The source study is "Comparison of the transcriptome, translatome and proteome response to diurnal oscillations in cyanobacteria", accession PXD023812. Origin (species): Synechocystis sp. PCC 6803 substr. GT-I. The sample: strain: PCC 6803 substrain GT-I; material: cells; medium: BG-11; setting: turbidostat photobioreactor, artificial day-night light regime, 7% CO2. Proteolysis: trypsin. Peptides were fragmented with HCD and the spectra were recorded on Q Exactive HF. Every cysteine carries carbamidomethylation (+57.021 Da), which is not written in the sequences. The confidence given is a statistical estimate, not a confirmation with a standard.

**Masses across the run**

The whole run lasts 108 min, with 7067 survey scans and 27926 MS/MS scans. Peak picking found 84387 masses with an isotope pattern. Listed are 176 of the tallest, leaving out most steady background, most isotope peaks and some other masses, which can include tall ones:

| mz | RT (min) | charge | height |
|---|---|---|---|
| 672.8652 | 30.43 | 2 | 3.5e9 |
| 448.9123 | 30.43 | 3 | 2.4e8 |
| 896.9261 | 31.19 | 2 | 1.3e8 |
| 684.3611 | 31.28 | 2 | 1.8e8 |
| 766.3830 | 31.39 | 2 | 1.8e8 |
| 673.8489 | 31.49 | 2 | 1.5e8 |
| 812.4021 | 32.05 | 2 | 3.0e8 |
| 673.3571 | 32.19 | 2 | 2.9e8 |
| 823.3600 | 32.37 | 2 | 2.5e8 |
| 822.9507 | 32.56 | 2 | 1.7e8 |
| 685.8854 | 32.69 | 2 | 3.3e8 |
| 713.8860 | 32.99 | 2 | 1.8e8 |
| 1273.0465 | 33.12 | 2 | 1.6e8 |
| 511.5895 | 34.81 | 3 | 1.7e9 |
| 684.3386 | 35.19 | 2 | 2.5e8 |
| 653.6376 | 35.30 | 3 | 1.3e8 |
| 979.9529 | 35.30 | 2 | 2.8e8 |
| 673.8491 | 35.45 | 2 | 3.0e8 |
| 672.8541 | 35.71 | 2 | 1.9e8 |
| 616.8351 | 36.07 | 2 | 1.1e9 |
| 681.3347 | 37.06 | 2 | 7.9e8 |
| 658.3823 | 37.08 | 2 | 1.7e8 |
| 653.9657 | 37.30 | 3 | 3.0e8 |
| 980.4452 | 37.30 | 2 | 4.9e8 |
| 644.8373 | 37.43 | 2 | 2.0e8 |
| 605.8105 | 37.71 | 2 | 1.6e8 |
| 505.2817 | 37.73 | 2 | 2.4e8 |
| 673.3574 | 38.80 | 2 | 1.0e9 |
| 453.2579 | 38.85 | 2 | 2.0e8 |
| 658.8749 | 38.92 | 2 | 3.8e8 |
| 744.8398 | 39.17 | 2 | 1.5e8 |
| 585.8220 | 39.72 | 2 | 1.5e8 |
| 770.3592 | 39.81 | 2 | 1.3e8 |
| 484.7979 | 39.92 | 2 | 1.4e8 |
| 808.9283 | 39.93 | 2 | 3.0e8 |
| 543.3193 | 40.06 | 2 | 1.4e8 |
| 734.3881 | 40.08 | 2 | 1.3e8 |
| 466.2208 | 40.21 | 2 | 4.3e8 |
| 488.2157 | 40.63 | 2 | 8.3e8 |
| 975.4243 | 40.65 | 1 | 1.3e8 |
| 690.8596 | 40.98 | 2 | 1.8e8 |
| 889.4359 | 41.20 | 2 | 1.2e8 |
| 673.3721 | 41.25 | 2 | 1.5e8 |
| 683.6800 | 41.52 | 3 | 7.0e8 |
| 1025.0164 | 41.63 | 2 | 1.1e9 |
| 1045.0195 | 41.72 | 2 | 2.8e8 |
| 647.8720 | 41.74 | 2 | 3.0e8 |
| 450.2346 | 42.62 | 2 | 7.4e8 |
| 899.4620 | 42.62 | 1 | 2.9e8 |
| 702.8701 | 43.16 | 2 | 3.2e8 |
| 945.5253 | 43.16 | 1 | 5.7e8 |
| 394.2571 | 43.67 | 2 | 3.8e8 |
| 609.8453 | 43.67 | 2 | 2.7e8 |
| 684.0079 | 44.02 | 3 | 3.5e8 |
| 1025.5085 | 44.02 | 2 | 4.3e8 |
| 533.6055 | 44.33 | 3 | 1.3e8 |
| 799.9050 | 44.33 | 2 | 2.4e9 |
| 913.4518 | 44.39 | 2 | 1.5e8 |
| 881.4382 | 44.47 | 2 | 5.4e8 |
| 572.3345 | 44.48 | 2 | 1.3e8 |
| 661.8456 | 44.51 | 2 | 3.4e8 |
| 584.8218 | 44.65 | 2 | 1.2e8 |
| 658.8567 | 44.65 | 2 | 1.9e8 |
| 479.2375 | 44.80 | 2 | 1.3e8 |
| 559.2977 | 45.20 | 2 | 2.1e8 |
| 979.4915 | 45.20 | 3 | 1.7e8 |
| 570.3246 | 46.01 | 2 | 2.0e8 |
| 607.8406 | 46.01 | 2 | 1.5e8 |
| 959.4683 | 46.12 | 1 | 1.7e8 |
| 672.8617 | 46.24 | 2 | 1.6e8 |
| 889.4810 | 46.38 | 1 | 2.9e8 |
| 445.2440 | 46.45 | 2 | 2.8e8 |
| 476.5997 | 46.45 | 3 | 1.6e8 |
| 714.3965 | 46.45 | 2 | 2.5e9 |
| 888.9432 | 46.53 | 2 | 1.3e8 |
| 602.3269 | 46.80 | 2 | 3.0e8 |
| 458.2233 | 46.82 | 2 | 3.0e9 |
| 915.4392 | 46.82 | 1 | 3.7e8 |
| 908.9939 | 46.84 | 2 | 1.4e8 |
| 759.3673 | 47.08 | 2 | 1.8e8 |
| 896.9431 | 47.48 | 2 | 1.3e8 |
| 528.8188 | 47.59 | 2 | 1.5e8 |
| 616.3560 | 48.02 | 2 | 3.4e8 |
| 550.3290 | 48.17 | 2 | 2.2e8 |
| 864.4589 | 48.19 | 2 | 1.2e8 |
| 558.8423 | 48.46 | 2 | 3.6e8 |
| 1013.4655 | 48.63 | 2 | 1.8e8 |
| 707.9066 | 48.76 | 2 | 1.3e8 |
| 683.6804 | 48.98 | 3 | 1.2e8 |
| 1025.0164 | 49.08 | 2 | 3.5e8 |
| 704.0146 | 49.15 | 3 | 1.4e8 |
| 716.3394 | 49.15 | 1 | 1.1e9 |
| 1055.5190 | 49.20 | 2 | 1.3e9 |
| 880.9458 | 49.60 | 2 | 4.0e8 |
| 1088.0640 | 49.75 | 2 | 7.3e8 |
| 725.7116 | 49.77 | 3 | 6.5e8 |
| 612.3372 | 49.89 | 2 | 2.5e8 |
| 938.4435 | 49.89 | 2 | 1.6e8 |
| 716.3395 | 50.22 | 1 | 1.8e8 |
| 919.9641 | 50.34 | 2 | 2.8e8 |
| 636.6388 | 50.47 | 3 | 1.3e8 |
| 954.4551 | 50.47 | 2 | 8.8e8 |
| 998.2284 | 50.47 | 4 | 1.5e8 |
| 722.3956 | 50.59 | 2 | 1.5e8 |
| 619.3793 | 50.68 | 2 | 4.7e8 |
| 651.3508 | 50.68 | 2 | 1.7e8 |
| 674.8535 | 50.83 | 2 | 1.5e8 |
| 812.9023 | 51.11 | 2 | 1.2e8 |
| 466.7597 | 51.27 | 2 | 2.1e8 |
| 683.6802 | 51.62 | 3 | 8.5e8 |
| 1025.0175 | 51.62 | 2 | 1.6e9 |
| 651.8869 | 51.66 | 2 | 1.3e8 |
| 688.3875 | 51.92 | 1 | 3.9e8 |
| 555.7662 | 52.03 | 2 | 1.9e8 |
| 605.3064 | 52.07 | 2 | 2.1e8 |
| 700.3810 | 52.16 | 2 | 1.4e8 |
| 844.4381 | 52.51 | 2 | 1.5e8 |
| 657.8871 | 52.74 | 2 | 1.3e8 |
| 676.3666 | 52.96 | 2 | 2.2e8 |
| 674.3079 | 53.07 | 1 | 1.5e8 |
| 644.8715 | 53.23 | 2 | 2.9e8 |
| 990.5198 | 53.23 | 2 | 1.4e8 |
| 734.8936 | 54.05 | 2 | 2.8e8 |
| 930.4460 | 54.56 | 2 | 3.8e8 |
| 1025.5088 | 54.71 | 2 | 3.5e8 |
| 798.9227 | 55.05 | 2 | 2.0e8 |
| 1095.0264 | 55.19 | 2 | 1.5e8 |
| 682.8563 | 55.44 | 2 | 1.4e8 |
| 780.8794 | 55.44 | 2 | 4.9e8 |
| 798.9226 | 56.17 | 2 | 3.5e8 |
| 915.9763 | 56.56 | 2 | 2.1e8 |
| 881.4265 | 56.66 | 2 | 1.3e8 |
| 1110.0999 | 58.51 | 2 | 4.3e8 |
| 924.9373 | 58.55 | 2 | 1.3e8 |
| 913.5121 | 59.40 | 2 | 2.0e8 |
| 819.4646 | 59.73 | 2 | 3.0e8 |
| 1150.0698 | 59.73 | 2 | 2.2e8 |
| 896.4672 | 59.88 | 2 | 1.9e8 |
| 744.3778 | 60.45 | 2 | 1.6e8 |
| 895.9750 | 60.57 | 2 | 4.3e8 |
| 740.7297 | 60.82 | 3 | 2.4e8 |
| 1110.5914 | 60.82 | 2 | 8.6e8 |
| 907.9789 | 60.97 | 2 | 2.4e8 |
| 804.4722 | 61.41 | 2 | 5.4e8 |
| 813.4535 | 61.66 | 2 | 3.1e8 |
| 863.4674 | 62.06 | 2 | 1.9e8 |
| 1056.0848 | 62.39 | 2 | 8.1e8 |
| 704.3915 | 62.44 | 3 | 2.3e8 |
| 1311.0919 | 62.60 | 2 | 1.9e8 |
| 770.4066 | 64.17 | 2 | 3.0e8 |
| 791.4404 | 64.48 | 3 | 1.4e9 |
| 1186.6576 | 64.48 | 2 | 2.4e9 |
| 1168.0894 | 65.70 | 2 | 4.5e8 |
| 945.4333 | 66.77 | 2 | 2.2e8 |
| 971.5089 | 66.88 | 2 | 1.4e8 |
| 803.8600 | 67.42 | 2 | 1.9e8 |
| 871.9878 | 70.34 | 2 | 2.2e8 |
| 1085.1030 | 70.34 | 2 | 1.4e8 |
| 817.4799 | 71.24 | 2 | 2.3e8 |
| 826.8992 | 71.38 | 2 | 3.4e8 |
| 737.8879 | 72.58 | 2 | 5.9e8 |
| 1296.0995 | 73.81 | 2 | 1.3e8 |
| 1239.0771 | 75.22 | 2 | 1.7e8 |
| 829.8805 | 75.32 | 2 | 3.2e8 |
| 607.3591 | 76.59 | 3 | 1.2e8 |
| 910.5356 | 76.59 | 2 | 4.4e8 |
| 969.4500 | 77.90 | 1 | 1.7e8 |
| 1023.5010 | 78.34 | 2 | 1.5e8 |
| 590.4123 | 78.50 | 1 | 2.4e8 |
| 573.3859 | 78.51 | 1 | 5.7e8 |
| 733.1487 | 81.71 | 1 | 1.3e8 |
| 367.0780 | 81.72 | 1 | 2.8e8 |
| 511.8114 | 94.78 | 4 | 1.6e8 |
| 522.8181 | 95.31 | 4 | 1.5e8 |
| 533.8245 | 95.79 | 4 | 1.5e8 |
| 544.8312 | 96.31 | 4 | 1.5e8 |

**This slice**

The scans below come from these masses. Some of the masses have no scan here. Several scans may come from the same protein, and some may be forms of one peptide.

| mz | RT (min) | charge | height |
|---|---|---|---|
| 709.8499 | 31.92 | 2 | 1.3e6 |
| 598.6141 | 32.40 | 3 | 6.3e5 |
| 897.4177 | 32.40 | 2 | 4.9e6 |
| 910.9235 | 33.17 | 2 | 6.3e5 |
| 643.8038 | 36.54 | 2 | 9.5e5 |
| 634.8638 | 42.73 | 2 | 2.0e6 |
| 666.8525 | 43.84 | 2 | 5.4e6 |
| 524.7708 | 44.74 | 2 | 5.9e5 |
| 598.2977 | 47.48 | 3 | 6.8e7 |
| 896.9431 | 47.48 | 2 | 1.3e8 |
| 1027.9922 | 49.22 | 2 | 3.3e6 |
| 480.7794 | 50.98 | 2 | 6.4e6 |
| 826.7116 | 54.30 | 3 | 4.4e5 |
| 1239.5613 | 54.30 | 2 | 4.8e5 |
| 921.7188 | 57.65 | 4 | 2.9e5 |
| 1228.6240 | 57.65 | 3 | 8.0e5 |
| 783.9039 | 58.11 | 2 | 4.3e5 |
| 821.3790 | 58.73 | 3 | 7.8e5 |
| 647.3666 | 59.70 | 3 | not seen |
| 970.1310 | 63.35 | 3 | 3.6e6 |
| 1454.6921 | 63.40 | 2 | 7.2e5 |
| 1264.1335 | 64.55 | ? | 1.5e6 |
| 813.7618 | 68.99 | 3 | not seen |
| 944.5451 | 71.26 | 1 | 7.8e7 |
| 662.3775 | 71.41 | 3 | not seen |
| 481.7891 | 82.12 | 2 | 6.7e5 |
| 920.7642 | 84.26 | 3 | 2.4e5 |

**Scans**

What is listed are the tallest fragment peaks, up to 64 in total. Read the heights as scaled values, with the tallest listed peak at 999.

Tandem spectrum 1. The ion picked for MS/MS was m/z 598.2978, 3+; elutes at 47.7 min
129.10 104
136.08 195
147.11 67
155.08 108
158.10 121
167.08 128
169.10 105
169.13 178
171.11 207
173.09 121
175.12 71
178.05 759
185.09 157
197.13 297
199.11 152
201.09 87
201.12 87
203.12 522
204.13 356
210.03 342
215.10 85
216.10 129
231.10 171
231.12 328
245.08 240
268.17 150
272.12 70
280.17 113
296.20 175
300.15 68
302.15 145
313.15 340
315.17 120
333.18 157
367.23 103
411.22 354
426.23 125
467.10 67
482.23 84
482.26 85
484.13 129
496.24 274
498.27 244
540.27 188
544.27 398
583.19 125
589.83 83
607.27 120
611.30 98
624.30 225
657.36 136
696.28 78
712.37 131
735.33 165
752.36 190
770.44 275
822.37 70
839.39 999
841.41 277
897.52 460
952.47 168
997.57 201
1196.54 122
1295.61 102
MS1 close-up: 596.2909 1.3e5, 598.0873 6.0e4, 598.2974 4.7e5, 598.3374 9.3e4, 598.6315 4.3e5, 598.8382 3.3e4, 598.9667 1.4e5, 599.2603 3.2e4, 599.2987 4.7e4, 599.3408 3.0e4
Best candidate: MVAPVVDEISQQYEGK (confidence 99%)
Ion assignments: 129.10 is y1-18, 136.08 is immonium Y, 147.11 is y1, 203.12 is a2, 204.13 is y2, 231.12 is b2, 268.17 is internal VAP, 296.20 is internal PVV, 302.15 is b3, 315.17 is y3-18, 333.18 is y3, 367.23 is internal VAPV, 411.22 is internal PVVD, 496.24 is y4, 498.27 is b5, 540.27 is internal PVVDE, 607.27 is y5-17, 624.30 is y5, 712.37 is b7, 735.33 is y6-17, 752.36 is y6, 822.37 is y7-17, 839.39 is y7, 841.41 is b8, 952.47 is y8, 1196.54 is y10, 1295.61 is y11

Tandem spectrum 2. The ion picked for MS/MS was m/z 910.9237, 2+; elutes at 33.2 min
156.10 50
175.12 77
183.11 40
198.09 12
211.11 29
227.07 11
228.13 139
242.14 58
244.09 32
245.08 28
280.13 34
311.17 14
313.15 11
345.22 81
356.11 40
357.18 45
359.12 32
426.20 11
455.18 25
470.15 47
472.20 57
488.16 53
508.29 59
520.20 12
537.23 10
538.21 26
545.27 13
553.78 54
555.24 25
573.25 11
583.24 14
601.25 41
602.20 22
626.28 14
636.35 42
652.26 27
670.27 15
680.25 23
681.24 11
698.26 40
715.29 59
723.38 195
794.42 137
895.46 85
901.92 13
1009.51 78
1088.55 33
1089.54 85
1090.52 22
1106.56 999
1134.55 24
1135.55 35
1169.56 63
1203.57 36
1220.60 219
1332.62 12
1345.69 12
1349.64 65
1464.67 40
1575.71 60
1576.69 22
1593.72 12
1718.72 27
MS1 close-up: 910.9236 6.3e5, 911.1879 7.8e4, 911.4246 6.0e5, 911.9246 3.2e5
Best candidate: LNT(fo)DENPNTASQYGIR (confidence 90%)
Ion assignments: 175.12 is y1, 211.11 is b2-17, 227.07 is internal T(fo)D-18, 228.13 is b2, 244.09 is internal NT(fo), 245.08 is internal T(fo)D, 313.15 is internal PNT, 345.22 is y3, 357.18 is b3, 359.12 is internal NT(fo)D, 455.18 is b4-17, 472.20 is b4, 488.16 is internal NT(fo)DE, 508.29 is y4, 545.27 is y10-17(2+), 553.78 is y10(2+), 573.25 is a5, 583.24 is b5-18, 601.25 is b5, 636.35 is y5, 698.26 is b6-17, 715.29 is b6, 723.38 is y6, 794.42 is y7, 895.46 is y8, 901.92 is parent-18(2+), 1009.51 is y9, 1088.55 is y10-18, 1089.54 is y10-17, 1106.56 is y10, 1203.57 is y11-17, 1220.60 is y11, 1332.62 is y12-17, 1349.64 is y12, 1464.67 is y13, 1575.71 is y14-18, 1576.69 is y14-17, 1593.72 is y14

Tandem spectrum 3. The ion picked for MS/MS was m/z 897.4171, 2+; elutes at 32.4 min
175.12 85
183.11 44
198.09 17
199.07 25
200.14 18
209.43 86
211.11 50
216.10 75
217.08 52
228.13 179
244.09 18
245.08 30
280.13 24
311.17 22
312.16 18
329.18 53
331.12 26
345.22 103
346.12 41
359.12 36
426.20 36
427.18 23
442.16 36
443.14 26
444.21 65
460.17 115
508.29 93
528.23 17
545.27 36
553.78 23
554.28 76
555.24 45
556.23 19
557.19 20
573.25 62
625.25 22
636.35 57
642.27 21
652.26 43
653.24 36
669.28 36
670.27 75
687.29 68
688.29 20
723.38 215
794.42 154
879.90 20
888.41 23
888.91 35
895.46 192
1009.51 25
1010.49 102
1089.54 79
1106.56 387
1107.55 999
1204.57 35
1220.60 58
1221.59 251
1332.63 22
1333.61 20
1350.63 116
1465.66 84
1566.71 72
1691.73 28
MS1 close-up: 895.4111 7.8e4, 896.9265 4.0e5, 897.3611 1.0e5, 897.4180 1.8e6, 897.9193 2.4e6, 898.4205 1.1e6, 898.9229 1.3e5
Against scan 2, this peptide measures about 27.01 Da lighter. The peaks in common include that scan's b2, y1, y3, y4, y5, y6, y7 and y8. Shifted by that mass: that scan's y14 to 1566.71.
Best candidate: LNTDENPN(deam)TASQYGIR (confidence 98%)
Ion assignments: 175.12 is y1, 198.09 is internal NT-18, 199.07 is internal TD-18, 200.14 is a2, 211.11 is b2-17, 216.10 is internal NT, 217.08 is internal TD, 228.13 is b2, 244.09 is internal EN, 245.08 is internal DE, 311.17 is b3-18, 312.16 is b3-17, 329.18 is b3, 331.12 is internal NTD, 345.22 is y3, 346.12 is internal TDE, 359.12 is internal DEN, 426.20 is b4-18, 427.18 is b4-17, 444.21 is b4, 460.17 is internal NTDE, 508.29 is y4, 545.27 is y10-18(2+), 554.28 is y10(2+), 555.24 is b5-18, 556.23 is b5-17, 573.25 is b5, 636.35 is y5, 669.28 is b6-18, 670.27 is b6-17, 687.29 is b6, 723.38 is y6, 794.42 is y7, 888.41 is parent-18(2+), 888.91 is parent-17(2+), 895.46 is y8, 1010.49 is y9, 1089.54 is y10-18, 1107.55 is y10, 1204.57 is y11-17, 1221.59 is y11, 1332.63 is y12-18, 1333.61 is y12-17, 1350.63 is y12, 1465.66 is y13, 1566.71 is y14

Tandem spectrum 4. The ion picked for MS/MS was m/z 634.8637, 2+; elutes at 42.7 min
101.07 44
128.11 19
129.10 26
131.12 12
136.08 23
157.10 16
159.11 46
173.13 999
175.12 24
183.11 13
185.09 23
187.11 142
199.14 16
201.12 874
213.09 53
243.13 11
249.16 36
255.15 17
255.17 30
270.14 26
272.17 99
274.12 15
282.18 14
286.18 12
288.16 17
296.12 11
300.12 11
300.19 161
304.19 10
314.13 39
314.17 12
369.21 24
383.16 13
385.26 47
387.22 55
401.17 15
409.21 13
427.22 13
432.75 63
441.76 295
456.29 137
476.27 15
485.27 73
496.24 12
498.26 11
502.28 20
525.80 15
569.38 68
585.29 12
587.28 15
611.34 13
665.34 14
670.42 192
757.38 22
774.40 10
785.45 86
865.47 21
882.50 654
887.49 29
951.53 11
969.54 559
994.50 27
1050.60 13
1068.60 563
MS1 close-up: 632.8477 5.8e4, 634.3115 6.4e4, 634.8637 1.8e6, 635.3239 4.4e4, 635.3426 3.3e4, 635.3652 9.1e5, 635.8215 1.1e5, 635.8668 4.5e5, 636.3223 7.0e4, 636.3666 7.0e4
Best candidate: TVVSPDTIALPR (confidence 99%)
Ion assignments: 157.10 is internal SP-28, 159.11 is internal VS-28, 173.13 is a2, 175.12 is y1, 183.11 is b2-18, 185.09 is internal SP, 187.11 is internal VS, 199.14 is internal VV, 201.12 is b2, 213.09 is internal PD, 255.15 is y2-17, 272.17 is y2, 282.18 is b3-18, 286.18 is internal VVS, 296.12 is internal PDT-18, 300.12 is internal SPD, 300.19 is b3, 314.13 is internal PDT, 369.21 is b4-18, 385.26 is y3, 387.22 is b4, 401.17 is internal SPDT, 427.22 is internal PDTI, 432.75 is y8-18(2+), 441.76 is y8(2+), 456.29 is y4, 476.27 is y9-18(2+), 485.27 is y9(2+), 498.26 is internal PDTIA, 525.80 is y10-18(2+), 569.38 is y5, 611.34 is internal PDTIAL, 670.42 is y6, 785.45 is y7, 882.50 is y8, 951.53 is y9-18, 969.54 is y9, 1050.60 is y10-18, 1068.60 is y10

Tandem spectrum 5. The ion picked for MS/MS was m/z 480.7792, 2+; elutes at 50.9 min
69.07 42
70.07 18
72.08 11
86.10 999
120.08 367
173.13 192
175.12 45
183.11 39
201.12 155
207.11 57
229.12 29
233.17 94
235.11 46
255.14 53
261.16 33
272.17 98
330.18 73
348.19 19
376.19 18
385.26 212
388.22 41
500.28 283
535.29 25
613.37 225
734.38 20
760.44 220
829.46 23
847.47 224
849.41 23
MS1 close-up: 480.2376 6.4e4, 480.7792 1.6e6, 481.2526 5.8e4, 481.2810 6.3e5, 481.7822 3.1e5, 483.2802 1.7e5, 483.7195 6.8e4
Best candidate: ISFLDIPR (confidence 99%)
Ion assignments: 70.07 is immonium P, 86.10 is immonium L/I, 120.08 is immonium F, 173.13 is a2, 175.12 is y1, 183.11 is b2-18, 201.12 is b2, 207.11 is internal SF-28, 229.12 is internal LD, 233.17 is internal FL-28, 235.11 is internal SF, 255.14 is y2-17, 261.16 is internal FL, 272.17 is y2, 330.18 is b3-18, 348.19 is b3, 376.19 is internal FLD, 385.26 is y3, 500.28 is y4, 613.37 is y5, 760.44 is y6, 829.46 is y7-18, 847.47 is y7

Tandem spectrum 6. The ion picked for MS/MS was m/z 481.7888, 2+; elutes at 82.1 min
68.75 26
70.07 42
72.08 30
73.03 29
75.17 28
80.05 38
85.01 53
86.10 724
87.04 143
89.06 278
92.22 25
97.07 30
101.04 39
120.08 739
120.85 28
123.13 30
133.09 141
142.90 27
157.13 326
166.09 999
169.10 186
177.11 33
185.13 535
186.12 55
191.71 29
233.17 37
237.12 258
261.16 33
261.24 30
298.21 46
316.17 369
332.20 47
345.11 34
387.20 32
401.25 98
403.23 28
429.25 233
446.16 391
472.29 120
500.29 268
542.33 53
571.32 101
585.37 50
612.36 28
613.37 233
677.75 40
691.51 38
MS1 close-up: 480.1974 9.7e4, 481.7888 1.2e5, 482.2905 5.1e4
Best candidate: no confident match

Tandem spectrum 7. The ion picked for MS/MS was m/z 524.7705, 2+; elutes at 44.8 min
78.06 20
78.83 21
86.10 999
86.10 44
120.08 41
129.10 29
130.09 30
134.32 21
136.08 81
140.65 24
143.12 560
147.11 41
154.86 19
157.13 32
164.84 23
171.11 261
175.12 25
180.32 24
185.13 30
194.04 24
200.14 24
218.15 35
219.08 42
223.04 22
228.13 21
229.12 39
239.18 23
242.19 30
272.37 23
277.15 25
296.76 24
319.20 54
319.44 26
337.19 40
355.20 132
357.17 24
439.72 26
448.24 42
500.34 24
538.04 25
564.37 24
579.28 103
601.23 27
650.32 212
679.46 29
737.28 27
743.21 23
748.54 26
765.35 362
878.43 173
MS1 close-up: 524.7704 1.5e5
Best candidate: GLLDAMETAK (confidence 99%)
Ion assignments: 86.10 is immonium L/I, 129.10 is y1-18, 130.09 is y1-17, 143.12 is a2, 147.11 is y1, 171.11 is b2, 200.14 is y2-18, 218.15 is y2, 229.12 is internal LD, 319.20 is y3, 439.72 is y8(2+), 448.24 is y4, 579.28 is y5, 650.32 is y6, 765.35 is y7, 878.43 is y8

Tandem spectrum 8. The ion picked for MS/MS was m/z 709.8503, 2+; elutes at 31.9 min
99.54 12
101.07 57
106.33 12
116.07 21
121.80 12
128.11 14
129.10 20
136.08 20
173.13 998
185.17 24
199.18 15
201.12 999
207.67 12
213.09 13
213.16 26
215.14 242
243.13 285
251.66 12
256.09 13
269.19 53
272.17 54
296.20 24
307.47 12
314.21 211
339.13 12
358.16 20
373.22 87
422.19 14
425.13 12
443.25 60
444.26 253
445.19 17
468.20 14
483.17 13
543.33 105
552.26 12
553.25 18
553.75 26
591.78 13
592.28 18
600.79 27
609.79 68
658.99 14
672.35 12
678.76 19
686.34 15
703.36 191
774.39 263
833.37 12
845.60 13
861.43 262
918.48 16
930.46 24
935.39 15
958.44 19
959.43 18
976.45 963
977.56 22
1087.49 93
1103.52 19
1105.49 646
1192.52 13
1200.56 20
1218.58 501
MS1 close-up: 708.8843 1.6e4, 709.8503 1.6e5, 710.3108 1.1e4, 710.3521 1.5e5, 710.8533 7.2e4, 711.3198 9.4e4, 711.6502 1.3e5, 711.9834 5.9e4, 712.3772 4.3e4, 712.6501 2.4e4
Best candidate: TVLEN(deam)SACVATRP (confidence 99%)
Ion assignments: 116.07 is y1, 173.13 is a2, 185.17 is internal VL-28, 201.12 is b2, 213.16 is internal VL, 215.14 is internal LE-28, 243.13 is internal LE, 272.17 is y2, 296.20 is b3-18, 314.21 is b3, 358.16 is internal LEN(deam), 373.22 is y3, 443.25 is b4, 444.26 is y4, 445.19 is internal LEN(deam)S, 543.33 is y5, 553.25 is y10(2+), 600.79 is y11-18(2+), 609.79 is y11(2+), 703.36 is y6, 774.39 is y7, 861.43 is y8, 958.44 is y9-18, 959.43 is y9-17, 976.45 is y9, 1087.49 is y10-18, 1105.49 is y10, 1200.56 is y11-18, 1218.58 is y11

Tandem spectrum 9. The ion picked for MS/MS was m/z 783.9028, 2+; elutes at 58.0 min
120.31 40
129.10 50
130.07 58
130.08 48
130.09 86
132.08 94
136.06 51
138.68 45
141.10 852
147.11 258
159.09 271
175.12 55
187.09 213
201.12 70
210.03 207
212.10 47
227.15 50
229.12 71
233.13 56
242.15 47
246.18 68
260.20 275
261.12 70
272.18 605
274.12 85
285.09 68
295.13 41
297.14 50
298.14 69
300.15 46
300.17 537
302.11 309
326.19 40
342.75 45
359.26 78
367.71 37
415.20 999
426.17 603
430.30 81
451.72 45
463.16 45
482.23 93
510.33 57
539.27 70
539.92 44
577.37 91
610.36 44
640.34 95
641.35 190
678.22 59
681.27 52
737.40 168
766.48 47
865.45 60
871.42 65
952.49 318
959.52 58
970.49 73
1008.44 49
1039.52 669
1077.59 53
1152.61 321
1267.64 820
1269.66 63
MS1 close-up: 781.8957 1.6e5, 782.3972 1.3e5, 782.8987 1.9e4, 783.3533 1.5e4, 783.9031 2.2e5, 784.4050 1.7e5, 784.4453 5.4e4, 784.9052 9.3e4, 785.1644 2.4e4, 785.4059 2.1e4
Best candidate: LWDLSSQCFAVLK (confidence 99%)
Ion assignments: 129.10 is y1-18, 130.09 is y1-17, 147.11 is y1, 159.09 is immonium W, 201.12 is internal LS, 229.12 is internal DL, 260.20 is y2, 272.18 is a2, 274.12 is internal WD-28, 300.17 is b2, 302.11 is internal WD, 359.26 is y3, 415.20 is b3, 430.30 is y4, 463.16 is internal SSQC, 577.37 is y5, 737.40 is y6, 865.45 is y7, 952.49 is y8, 1039.52 is y9, 1152.61 is y10, 1267.64 is y11

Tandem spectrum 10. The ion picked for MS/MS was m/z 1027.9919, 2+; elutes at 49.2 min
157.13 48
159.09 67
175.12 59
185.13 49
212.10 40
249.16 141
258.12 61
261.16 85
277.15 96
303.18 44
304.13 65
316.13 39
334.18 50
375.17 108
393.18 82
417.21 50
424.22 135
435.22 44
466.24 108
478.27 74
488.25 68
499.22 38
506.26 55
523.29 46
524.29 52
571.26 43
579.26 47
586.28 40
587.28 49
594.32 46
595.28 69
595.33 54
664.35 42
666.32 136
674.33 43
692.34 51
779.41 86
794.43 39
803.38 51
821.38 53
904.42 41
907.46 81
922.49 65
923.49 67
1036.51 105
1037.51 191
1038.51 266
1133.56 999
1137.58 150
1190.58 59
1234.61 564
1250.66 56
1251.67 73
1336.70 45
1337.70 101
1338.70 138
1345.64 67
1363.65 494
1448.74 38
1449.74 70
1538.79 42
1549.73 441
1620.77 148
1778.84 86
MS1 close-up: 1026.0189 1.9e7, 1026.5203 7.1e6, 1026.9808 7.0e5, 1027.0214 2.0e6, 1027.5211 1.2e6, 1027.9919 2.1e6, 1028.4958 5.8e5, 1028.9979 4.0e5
Best candidate: IYGTAWETPEQLAEYQR (confidence 99%)
Ion assignments: 157.13 is internal LA-28, 159.09 is immonium W, 175.12 is y1, 185.13 is internal LA, 249.16 is a2, 258.12 is internal AW, 277.15 is b2, 303.18 is y2, 316.13 is internal WE, 334.18 is b3, 393.18 is internal YGTA, 417.21 is b4-18, 435.22 is b4, 466.24 is y3, 478.27 is a5, 488.25 is b5-18, 506.26 is b5, 595.28 is y4, 664.35 is a6, 666.32 is y5, 674.33 is b6-18, 692.34 is b6, 779.41 is y6, 803.38 is b7-18, 821.38 is b7, 904.42 is b8-18, 907.46 is y7, 1036.51 is y8, 1133.56 is y9, 1234.61 is y10, 1345.64 is y11-18, 1363.65 is y11, 1549.73 is y12, 1620.77 is y13, 1778.84 is y15

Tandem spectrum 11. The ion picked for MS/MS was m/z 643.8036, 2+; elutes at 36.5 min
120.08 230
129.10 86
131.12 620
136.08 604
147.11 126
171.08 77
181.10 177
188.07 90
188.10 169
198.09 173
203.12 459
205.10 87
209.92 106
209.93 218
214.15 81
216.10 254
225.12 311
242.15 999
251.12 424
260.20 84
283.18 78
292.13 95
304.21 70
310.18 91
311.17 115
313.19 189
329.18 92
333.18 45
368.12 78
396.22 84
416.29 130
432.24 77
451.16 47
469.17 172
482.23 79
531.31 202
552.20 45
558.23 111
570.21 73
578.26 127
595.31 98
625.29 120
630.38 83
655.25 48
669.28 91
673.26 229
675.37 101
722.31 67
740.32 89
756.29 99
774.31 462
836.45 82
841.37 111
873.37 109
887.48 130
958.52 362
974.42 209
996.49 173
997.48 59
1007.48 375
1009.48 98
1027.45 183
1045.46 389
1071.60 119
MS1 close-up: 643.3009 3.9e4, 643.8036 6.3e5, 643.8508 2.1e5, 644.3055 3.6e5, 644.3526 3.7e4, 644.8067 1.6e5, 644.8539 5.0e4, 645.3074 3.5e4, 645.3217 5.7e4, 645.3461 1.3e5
Best candidate: LQATVTN(deam)HDTW (confidence 99%)
Ion assignments: 205.10 is y1, 214.15 is a2, 225.12 is b2-17, 242.15 is b2, 313.19 is b3, 368.12 is internal N(deam)HD, 396.22 is b4-18, 469.17 is internal TN(deam)HD, 482.23 is b9-18(2+), 558.23 is y4, 578.26 is y10-18(2+), 655.25 is y5-18, 673.26 is y5, 756.29 is y6-18, 774.31 is y6, 873.37 is y7, 974.42 is y8, 1027.45 is y9-18, 1045.46 is y9

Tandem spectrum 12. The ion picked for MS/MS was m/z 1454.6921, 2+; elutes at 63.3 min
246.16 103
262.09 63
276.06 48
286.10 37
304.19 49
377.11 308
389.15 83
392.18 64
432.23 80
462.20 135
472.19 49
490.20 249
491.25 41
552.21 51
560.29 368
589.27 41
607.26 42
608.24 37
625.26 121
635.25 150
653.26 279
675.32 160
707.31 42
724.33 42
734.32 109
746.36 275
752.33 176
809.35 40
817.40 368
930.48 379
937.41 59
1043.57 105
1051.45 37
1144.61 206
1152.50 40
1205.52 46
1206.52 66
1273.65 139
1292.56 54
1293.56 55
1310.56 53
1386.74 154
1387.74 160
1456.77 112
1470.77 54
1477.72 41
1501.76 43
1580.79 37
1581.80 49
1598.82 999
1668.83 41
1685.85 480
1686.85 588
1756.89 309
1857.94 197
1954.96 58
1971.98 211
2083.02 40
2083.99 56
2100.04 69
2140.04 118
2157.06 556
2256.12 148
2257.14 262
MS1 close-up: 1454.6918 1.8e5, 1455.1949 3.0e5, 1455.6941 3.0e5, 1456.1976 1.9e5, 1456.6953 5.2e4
Best candidate: TCDLYVGQNTASPDLETILAADQWAR (confidence 99%)
Ion assignments: 246.16 is y2, 262.09 is b2, 276.06 is internal CD, 377.11 is b3, 389.15 is internal CDL, 392.18 is internal DLY, 432.23 is y3, 462.20 is a4, 472.19 is b4-18, 490.20 is b4, 491.25 is internal DLYV, 552.21 is internal CDLY, 560.29 is y4, 625.26 is a5, 635.25 is b5-18, 653.26 is b5, 675.32 is y5, 724.33 is a6, 734.32 is b6-18, 746.36 is y6, 752.33 is b6, 809.35 is b7, 817.40 is y7, 930.48 is y8, 937.41 is b8, 1043.57 is y9, 1051.45 is b9, 1144.61 is y10, 1152.50 is b10, 1205.52 is b11-18, 1206.52 is b11-18 iso1, 1273.65 is y11, 1292.56 is b12-18, 1293.56 is b12-18 iso1, 1310.56 is b12, 1386.74 is y12, 1387.74 is y12 iso1, 1501.76 is y13, 1581.80 is y14-17, 1598.82 is y14, 1668.83 is y15-17, 1685.85 is y15, 1686.85 is y15 iso1, 1756.89 is y16, 1857.94 is y17, 1954.96 is y18-17, 1971.98 is y18, 2083.02 is y19-17, 2100.04 is y19, 2140.04 is y20-17, 2157.06 is y20, 2256.12 is y21, 2257.14 is y21 iso1

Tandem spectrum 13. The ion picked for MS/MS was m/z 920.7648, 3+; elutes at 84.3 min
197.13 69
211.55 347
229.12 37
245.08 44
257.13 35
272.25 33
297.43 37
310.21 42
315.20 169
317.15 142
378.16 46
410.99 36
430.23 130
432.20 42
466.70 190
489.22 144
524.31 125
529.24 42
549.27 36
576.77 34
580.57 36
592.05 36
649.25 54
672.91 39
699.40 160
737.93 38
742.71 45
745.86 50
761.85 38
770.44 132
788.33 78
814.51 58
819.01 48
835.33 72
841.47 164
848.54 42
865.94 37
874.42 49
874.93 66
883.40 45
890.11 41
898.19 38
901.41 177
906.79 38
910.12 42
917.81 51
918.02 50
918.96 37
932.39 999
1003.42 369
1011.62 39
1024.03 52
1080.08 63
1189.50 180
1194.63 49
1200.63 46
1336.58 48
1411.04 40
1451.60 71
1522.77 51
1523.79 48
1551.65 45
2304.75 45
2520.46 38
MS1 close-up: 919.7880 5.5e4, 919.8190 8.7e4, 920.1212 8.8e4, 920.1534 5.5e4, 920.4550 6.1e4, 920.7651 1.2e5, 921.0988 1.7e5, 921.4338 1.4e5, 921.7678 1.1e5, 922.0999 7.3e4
Best candidate: EDVLDSELPVLVDFWAPWCGPCR (confidence 99%)
Ion assignments: 197.13 is internal PV, 229.12 is internal LD, 245.08 is b2, 310.21 is internal LPV, 432.20 is y3, 466.70 is y7(2+), 489.22 is y4, 524.31 is internal PVLVD, 649.25 is y5, 788.33 is b7, 835.33 is y6, 883.40 is b8-18, 901.41 is b8, 932.39 is y7, 1003.42 is y8, 1189.50 is y9, 1336.58 is y10, 1451.60 is y11

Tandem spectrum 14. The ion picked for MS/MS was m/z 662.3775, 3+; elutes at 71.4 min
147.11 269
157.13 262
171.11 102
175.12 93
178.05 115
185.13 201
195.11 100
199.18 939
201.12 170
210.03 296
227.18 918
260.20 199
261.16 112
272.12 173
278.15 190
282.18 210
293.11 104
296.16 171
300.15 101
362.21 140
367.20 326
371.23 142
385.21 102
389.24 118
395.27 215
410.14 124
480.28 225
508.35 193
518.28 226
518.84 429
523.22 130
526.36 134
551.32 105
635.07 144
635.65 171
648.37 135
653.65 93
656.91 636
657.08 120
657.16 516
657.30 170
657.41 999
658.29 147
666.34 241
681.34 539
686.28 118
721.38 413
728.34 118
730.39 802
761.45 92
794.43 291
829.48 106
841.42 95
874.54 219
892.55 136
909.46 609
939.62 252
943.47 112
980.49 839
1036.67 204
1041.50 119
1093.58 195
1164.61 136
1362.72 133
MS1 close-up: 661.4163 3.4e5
Best candidate: LLISVPPTAIADLYEELK (confidence 99%)
Ion assignments: 147.11 is y1, 157.13 is internal AI-28, 185.13 is internal AI, 195.11 is internal PP, 199.18 is a2, 201.12 is internal IS, 227.18 is b2, 260.20 is y2, 278.15 is internal PPT-18, 293.11 is internal YE, 296.16 is internal PPT, 300.15 is internal IAD, 367.20 is internal PPTA, 371.23 is y3-18, 389.24 is y3, 480.28 is internal PPTAI, 508.35 is b5-18, 518.28 is y4, 526.36 is b5, 551.32 is internal PPTAIA, 681.34 is y5, 721.38 is y13-18(2+), 730.39 is y13(2+), 794.43 is y6, 874.54 is b9-18, 892.55 is b9, 909.46 is y7, 980.49 is y8, 1093.58 is y9, 1164.61 is y10, 1362.72 is y12

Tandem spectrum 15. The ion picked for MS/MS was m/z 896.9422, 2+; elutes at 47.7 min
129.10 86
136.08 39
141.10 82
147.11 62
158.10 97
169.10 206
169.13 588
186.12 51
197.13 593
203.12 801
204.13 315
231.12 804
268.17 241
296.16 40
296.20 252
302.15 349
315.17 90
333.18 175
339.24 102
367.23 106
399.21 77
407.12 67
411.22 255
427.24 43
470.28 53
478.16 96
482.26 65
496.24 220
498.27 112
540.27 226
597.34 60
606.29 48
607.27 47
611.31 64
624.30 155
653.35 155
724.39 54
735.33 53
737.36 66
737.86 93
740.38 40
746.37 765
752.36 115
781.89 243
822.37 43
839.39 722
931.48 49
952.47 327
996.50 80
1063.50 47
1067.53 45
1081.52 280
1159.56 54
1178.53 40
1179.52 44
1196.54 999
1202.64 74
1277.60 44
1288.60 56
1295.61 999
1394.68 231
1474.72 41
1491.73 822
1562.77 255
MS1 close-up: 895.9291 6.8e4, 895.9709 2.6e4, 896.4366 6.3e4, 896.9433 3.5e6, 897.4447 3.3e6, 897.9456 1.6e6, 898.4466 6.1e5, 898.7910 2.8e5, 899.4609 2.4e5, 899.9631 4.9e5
Same neutral mass as scan 1, at another charge and at about the same time. Shared peaks include that scan's y3, y4, y5, y6, y7, y8, y10 and y11.
Best candidate: MVAPVVDEISQQYEGK (confidence 99%)
Ion assignments: 129.10 is y1-18, 136.08 is immonium Y, 141.10 is internal AP-28, 147.11 is y1, 169.10 is internal AP, 169.13 is internal PV-28, 186.12 is y2-18, 197.13 is internal PV, 203.12 is a2, 204.13 is y2, 231.12 is b2, 268.17 is internal VAP, 296.20 is internal PVV, 302.15 is b3, 315.17 is y3-18, 333.18 is y3, 367.23 is internal VAPV, 399.21 is b4, 411.22 is internal PVVD, 470.28 is a5, 496.24 is y4, 498.27 is b5, 540.27 is internal PVVDE, 597.34 is b6, 606.29 is y5-18, 607.27 is y5-17, 624.30 is y5, 653.35 is internal PVVDEI, 735.33 is y6-17, 737.36 is y13-18(2+), 737.86 is y13-17(2+), 746.37 is y13(2+), 752.36 is y6, 781.89 is y14(2+), 822.37 is y7-17, 839.39 is y7, 952.47 is y8, 1063.50 is y9-18, 1081.52 is y9, 1178.53 is y10-18, 1179.52 is y10-17, 1196.54 is y10, 1277.60 is y11-18, 1295.61 is y11, 1394.68 is y12, 1474.72 is y13-17, 1491.73 is y13, 1562.77 is y14

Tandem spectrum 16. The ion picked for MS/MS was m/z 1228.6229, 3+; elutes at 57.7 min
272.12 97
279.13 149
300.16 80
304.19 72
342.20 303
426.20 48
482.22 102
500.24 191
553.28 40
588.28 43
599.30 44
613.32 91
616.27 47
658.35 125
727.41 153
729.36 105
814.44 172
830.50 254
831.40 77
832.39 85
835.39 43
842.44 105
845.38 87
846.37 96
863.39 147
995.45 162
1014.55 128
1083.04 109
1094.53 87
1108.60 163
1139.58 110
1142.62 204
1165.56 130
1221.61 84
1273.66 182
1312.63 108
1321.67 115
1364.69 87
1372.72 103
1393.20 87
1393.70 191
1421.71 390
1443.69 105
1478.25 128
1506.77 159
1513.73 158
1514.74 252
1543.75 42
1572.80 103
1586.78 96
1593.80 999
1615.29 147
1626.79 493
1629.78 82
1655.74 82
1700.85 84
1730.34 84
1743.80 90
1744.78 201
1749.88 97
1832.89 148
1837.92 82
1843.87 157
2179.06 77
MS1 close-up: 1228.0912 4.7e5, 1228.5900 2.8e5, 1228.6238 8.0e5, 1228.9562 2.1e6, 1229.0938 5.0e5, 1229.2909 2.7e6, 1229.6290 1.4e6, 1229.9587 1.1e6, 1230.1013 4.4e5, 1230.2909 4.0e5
Best candidate: ILDLGCGIGGSSLYLAQQHQAEVMGASLSPVQVER (confidence 99%)
Ion assignments: 300.16 is internal AEV, 342.20 is b3, 727.41 is y6, 729.36 is b7, 814.44 is y7, 842.44 is b8, 1014.55 is y9, 1083.04 is y20(2+), 1139.58 is y21(2+), 1142.62 is y11, 1273.66 is y12, 1364.69 is y25(2+), 1372.72 is y13, 1393.20 is y26(2+), 1393.70 is y26(2+) iso1, 1421.71 is y27(2+), 1478.25 is y28(2+), 1506.77 is y29(2+), 1572.80 is y15, 1586.78 is y30(2+), 1615.29 is y31(2+), 1700.85 is y16, 1837.92 is y17

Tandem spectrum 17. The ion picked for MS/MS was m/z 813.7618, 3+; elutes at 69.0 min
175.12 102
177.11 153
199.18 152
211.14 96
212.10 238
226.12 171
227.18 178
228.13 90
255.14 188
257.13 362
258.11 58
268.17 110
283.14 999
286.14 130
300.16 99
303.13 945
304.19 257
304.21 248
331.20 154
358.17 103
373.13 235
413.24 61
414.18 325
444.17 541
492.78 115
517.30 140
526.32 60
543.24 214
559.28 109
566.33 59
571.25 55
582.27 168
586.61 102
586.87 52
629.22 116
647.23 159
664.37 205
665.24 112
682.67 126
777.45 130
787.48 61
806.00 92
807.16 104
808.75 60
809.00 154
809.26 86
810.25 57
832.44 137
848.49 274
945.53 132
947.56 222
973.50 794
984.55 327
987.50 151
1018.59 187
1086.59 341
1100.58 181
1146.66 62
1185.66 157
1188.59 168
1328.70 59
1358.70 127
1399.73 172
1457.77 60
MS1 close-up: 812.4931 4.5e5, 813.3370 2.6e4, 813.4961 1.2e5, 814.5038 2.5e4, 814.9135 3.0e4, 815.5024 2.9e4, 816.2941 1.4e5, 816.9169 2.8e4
Best candidate: (+26)-AGGAMPAVLNAANEQAVALFLQEK (confidence 40%)
Ion assignments: 212.10 is b3, 255.14 is a4, 268.17 is internal PAV, 283.14 is b4, 414.18 is b5, 517.30 is y4, 566.33 is internal PAVLNA, 582.27 is b7, 664.37 is y5, 777.45 is y6, 848.49 is y7, 947.56 is y8, 1018.59 is y9, 1146.66 is y10

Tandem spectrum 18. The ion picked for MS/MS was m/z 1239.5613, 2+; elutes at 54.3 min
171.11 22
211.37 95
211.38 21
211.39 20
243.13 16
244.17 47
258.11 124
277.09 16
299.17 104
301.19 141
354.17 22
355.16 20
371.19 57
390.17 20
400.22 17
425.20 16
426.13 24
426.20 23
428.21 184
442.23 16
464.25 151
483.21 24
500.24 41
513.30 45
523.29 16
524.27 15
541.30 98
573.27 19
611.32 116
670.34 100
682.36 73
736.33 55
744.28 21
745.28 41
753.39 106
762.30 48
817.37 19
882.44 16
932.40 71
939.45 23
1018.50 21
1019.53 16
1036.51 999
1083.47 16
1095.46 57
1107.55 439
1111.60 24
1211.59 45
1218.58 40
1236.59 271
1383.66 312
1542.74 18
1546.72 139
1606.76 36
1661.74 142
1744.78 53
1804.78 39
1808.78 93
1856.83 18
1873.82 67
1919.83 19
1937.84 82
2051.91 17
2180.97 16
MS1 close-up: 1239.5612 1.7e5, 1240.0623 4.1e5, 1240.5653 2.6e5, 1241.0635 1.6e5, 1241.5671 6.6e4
Best candidate: AVQELEM(ox)DYFEAPGEAAFYGPK (confidence 99%)
Ion assignments: 171.11 is b2, 243.13 is internal EL, 244.17 is y2, 258.11 is internal QE, 277.09 is internal EM(ox), 299.17 is b3, 301.19 is y3, 355.16 is internal EAPG, 371.19 is internal QEL, 390.17 is internal LEM(ox), 400.22 is a4, 426.13 is internal M(ox)DY, 426.20 is internal PGEAA, 428.21 is b4, 464.25 is y4, 500.24 is internal QELE, 513.30 is a5, 523.29 is b5-18, 524.27 is b5-17, 541.30 is b5, 573.27 is internal PGEAAF, 611.32 is y5, 670.34 is b6, 682.36 is y6, 753.39 is y7, 817.37 is b7, 882.44 is y8, 932.40 is b8, 939.45 is y9, 1018.50 is y10-18, 1036.51 is y10, 1095.46 is b9, 1107.55 is y11, 1218.58 is y12-18, 1236.59 is y12, 1383.66 is y13, 1546.72 is y14, 1661.74 is y15, 1744.78 is y16-64, 1808.78 is y16, 1873.82 is y17-64, 1919.83 is y17-18, 1937.84 is y17

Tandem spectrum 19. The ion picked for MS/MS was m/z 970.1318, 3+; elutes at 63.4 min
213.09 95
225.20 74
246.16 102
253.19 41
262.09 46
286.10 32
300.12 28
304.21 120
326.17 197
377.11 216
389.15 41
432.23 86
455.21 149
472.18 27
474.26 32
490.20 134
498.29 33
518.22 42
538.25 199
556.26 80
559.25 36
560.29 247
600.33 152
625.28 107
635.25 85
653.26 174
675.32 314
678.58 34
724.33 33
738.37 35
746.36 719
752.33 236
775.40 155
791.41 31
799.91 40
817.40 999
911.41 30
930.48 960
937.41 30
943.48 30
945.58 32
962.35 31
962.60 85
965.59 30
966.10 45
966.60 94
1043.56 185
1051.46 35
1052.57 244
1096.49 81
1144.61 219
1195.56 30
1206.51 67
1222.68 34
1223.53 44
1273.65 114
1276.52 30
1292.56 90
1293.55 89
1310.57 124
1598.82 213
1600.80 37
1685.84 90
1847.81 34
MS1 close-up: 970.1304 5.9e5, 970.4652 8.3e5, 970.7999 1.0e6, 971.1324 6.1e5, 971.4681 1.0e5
Same neutral mass as scan 12, in a different charge state and at about the same time. The peaks in common include that scan's y6, y7, y8, y9, y10, y11, y14 and y15.
Best candidate: TCDLYVGQNTASPDLETILAADQWAR (confidence 99%)
Ion assignments: 213.09 is internal PD, 246.16 is y2, 262.09 is b2, 300.12 is internal SPD, 326.17 is internal PDL, 377.11 is b3, 389.15 is internal CDL, 432.23 is y3, 455.21 is internal PDLE, 472.18 is b4-18, 490.20 is b4, 556.26 is internal PDLET, 560.29 is y4, 635.25 is b5-18, 653.26 is b5, 675.32 is y5, 724.33 is a6, 746.36 is y6, 752.33 is b6, 799.91 is y14(2+), 817.40 is y7, 930.48 is y8, 937.41 is b8, 1043.56 is y9, 1051.46 is b9, 1144.61 is y10, 1206.51 is b11-17, 1223.53 is b11, 1273.65 is y11, 1292.56 is b12-18, 1293.55 is b12-17, 1310.57 is b12, 1598.82 is y14, 1685.84 is y15, 1847.81 is b17-18

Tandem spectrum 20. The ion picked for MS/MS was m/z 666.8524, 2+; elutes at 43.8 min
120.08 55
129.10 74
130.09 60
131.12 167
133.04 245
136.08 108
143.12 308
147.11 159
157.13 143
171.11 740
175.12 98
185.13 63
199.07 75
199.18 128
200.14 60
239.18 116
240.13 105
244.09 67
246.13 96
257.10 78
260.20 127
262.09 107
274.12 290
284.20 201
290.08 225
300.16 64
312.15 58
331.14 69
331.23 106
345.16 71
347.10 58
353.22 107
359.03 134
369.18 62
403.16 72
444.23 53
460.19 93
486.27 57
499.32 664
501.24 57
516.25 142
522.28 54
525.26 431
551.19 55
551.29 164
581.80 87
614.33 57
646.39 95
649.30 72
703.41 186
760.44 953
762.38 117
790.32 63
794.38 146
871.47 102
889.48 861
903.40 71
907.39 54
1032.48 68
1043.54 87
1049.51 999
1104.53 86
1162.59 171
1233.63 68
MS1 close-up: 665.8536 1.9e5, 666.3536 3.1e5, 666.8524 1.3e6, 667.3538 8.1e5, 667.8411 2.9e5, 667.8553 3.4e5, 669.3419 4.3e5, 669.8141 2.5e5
Best candidate: VAICEGGFPAALK (confidence 99%)
Ion assignments: 120.08 is immonium F, 129.10 is y1-18, 130.09 is y1-17, 133.04 is immonium C(cam), 143.12 is a2, 147.11 is y1, 157.13 is internal AI-28, 171.11 is b2, 185.13 is internal AI, 240.13 is internal PAA, 244.09 is internal EGG, 246.13 is internal IC-28, 260.20 is y2, 262.09 is internal CE-28, 274.12 is internal IC, 284.20 is b3, 290.08 is internal CE, 331.23 is y3, 345.16 is internal AIC, 347.10 is internal CEG, 353.22 is internal PAAL, 403.16 is internal ICE, 444.23 is b4, 460.19 is internal ICEG, 499.32 is y5, 516.25 is y10-18(2+), 525.26 is y10(2+), 581.80 is y11(2+), 646.39 is y6, 703.41 is y7, 760.44 is y8, 871.47 is y9-18, 889.48 is y9, 1032.48 is y10-17, 1049.51 is y10, 1162.59 is y11, 1233.63 is y12

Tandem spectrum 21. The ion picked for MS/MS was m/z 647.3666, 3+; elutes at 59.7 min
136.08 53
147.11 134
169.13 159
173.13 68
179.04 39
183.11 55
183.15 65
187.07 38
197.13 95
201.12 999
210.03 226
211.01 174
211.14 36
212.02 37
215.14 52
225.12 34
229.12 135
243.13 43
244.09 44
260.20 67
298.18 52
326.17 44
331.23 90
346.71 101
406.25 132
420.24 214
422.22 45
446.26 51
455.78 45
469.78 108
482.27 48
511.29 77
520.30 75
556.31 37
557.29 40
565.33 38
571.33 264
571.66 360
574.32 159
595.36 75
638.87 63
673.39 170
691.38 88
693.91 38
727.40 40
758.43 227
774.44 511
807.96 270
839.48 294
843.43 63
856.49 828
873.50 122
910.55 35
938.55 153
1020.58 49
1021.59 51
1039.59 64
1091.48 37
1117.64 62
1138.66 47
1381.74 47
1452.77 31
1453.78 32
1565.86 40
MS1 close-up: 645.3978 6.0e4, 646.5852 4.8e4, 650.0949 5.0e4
Best candidate: DLPVERLPFVTVQDALK (confidence 99%)
Ion assignments: 147.11 is y1, 169.13 is internal PV-28, 183.15 is internal LP-28, 187.07 is internal DA, 197.13 is internal PV, 201.12 is a2, 211.14 is internal LP, 229.12 is b2, 244.09 is internal QD, 260.20 is y2, 326.17 is b3, 331.23 is y3, 446.26 is y4, 482.27 is internal PVER, 556.31 is y5-18, 557.29 is y5-17, 571.33 is y15(3+), 571.66 is y15(3+) iso1, 574.32 is y5, 595.36 is internal PVERL, 673.39 is y6, 693.91 is y12(2+), 758.43 is y13(2+), 774.44 is y7, 807.96 is y14(2+), 856.49 is y15(2+), 873.50 is y8, 1020.58 is y9, 1021.59 is y9 iso1

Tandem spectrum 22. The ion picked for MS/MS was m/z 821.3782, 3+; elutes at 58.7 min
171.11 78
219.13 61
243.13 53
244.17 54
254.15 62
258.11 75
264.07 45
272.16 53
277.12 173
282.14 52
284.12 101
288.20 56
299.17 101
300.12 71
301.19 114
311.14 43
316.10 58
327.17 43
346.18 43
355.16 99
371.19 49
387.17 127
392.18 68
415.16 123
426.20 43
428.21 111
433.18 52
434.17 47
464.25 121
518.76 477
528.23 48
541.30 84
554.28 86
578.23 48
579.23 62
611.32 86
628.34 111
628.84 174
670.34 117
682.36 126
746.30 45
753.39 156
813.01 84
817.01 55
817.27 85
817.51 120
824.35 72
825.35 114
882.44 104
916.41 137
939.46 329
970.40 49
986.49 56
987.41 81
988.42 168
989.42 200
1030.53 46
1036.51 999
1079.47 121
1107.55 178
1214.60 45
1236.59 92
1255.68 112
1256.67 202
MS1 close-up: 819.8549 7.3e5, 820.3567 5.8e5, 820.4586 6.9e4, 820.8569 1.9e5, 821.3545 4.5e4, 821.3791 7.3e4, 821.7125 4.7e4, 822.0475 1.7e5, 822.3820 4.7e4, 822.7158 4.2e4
Relative to scan 18, the neutral mass is about 16.00 Da lighter. Shared peaks include scan 18's y5, y6, y7, y8, y9, y10, y11 and y12. Shifted by that mass: that scan's b8 to 916.41, b9 to 1079.47.
Best candidate: AVQELEMDYFEAPGEAAFYGPK (confidence 99%)
Ion assignments: 171.11 is b2, 243.13 is internal EL, 244.17 is y2, 258.11 is internal QE, 277.12 is internal FE, 282.14 is b3-17, 284.12 is internal PGE, 299.17 is b3, 301.19 is y3, 311.14 is internal YF, 355.16 is internal EAPG, 371.19 is internal QEL, 426.20 is internal PGEAA, 428.21 is b4, 464.25 is y4, 518.76 is y10(2+), 541.30 is b5, 554.28 is y11(2+), 611.32 is y5, 670.34 is b6, 682.36 is y6, 753.39 is y7, 882.44 is y8, 916.41 is b8, 939.46 is y9, 1036.51 is y10, 1079.47 is b9, 1107.55 is y11, 1236.59 is y12

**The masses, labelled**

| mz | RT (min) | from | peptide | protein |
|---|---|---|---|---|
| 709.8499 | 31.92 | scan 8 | TVLEN(deam)SACVATRP | dxr |
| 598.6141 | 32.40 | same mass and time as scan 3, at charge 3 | LNTDENPN(deam)TASQYGIR | trxA |
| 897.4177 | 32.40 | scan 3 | LNTDENPN(deam)TASQYGIR | trxA |
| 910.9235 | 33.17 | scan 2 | LNT(fo)DENPNTASQYGIR | trxA |
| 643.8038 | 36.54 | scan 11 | LQATVTN(deam)HDTW | thrS |
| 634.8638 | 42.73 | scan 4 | TVVSPDTIALPR | thrS |
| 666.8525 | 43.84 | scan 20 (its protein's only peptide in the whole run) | VAICEGGFPAALK | Slr1826 protein (P73383) (rests on one peptide) |
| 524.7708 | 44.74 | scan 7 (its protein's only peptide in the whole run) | GLLDAMETAK | Sll0048 protein (Q55437) (rests on one peptide) |
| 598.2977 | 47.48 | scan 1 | MVAPVVDEISQQYEGK | trxA |
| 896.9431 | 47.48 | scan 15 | MVAPVVDEISQQYEGK | trxA |
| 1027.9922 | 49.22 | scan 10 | IYGTAWETPEQLAEYQR | thrS |
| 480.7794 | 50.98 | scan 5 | ISFLDIPR | dxr |
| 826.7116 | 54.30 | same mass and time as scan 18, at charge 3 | AVQELEM(ox)DYFEAPGEAAFYGPK | thrS |
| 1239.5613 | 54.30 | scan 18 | AVQELEM(ox)DYFEAPGEAAFYGPK | thrS |
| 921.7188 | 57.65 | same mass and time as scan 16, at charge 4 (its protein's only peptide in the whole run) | ILDLGCGIGGSSLYLAQQHQAEVMGASLSPVQVER | erg6 (rests on one peptide) |
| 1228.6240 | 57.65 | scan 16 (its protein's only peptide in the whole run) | ILDLGCGIGGSSLYLAQQHQAEVMGASLSPVQVER | erg6 (rests on one peptide) |
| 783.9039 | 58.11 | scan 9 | LWDLSSQCFAVLK | sll0163 |
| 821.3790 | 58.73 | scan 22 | AVQELEMDYFEAPGEAAFYGPK | thrS |
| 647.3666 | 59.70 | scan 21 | DLPVERLPFVTVQDALK | dxr |
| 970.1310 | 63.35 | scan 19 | TCDLYVGQNTASPDLETILAADQWAR | dxr |
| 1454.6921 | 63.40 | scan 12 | TCDLYVGQNTASPDLETILAADQWAR | dxr |
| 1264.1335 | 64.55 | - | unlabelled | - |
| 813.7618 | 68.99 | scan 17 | (+26)-AGGAMPAVLNAANEQAVALFLQEK (only a guess) | dxr, if the peptide is right |
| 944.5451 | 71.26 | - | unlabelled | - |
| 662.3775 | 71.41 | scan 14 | LLISVPPTAIADLYEELK | sll0163 |
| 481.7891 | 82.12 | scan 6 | unlabelled | - |
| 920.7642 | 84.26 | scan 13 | EDVLDSELPVLVDFWAPWCGPCR | trxA |

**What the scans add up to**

- Scans 1, 2, 3, 13 and 15: 3 peptides of Thioredoxin (trxA, P52231). These scans cover residues 14-52 and 58-73 of its 107 residues.
- Scans 4, 10, 11, 18 and 22: 4 peptides of Threonine--tRNA ligase (thrS, Q55806). These scans cover residues 4-15, 172-188, 409-430 and 593-603 of its 603 residues.
- Scans 5, 8, 12, 19 and 21: 4 peptides of 1-deoxy-D-xylulose 5-phosphate reductoisomerase (dxr, Q55663). These scans cover residues 184-200, 343-350, 355-380 and 382-394 of its 394 residues. Scan 17 may belong here too.
- Scans 9 and 14: 2 peptides of Uncharacterized WD repeat-containing protein sll0163 (sll0163, Q55563). These scans cover residues 652-669 and 1204-1216 of its 1693 residues.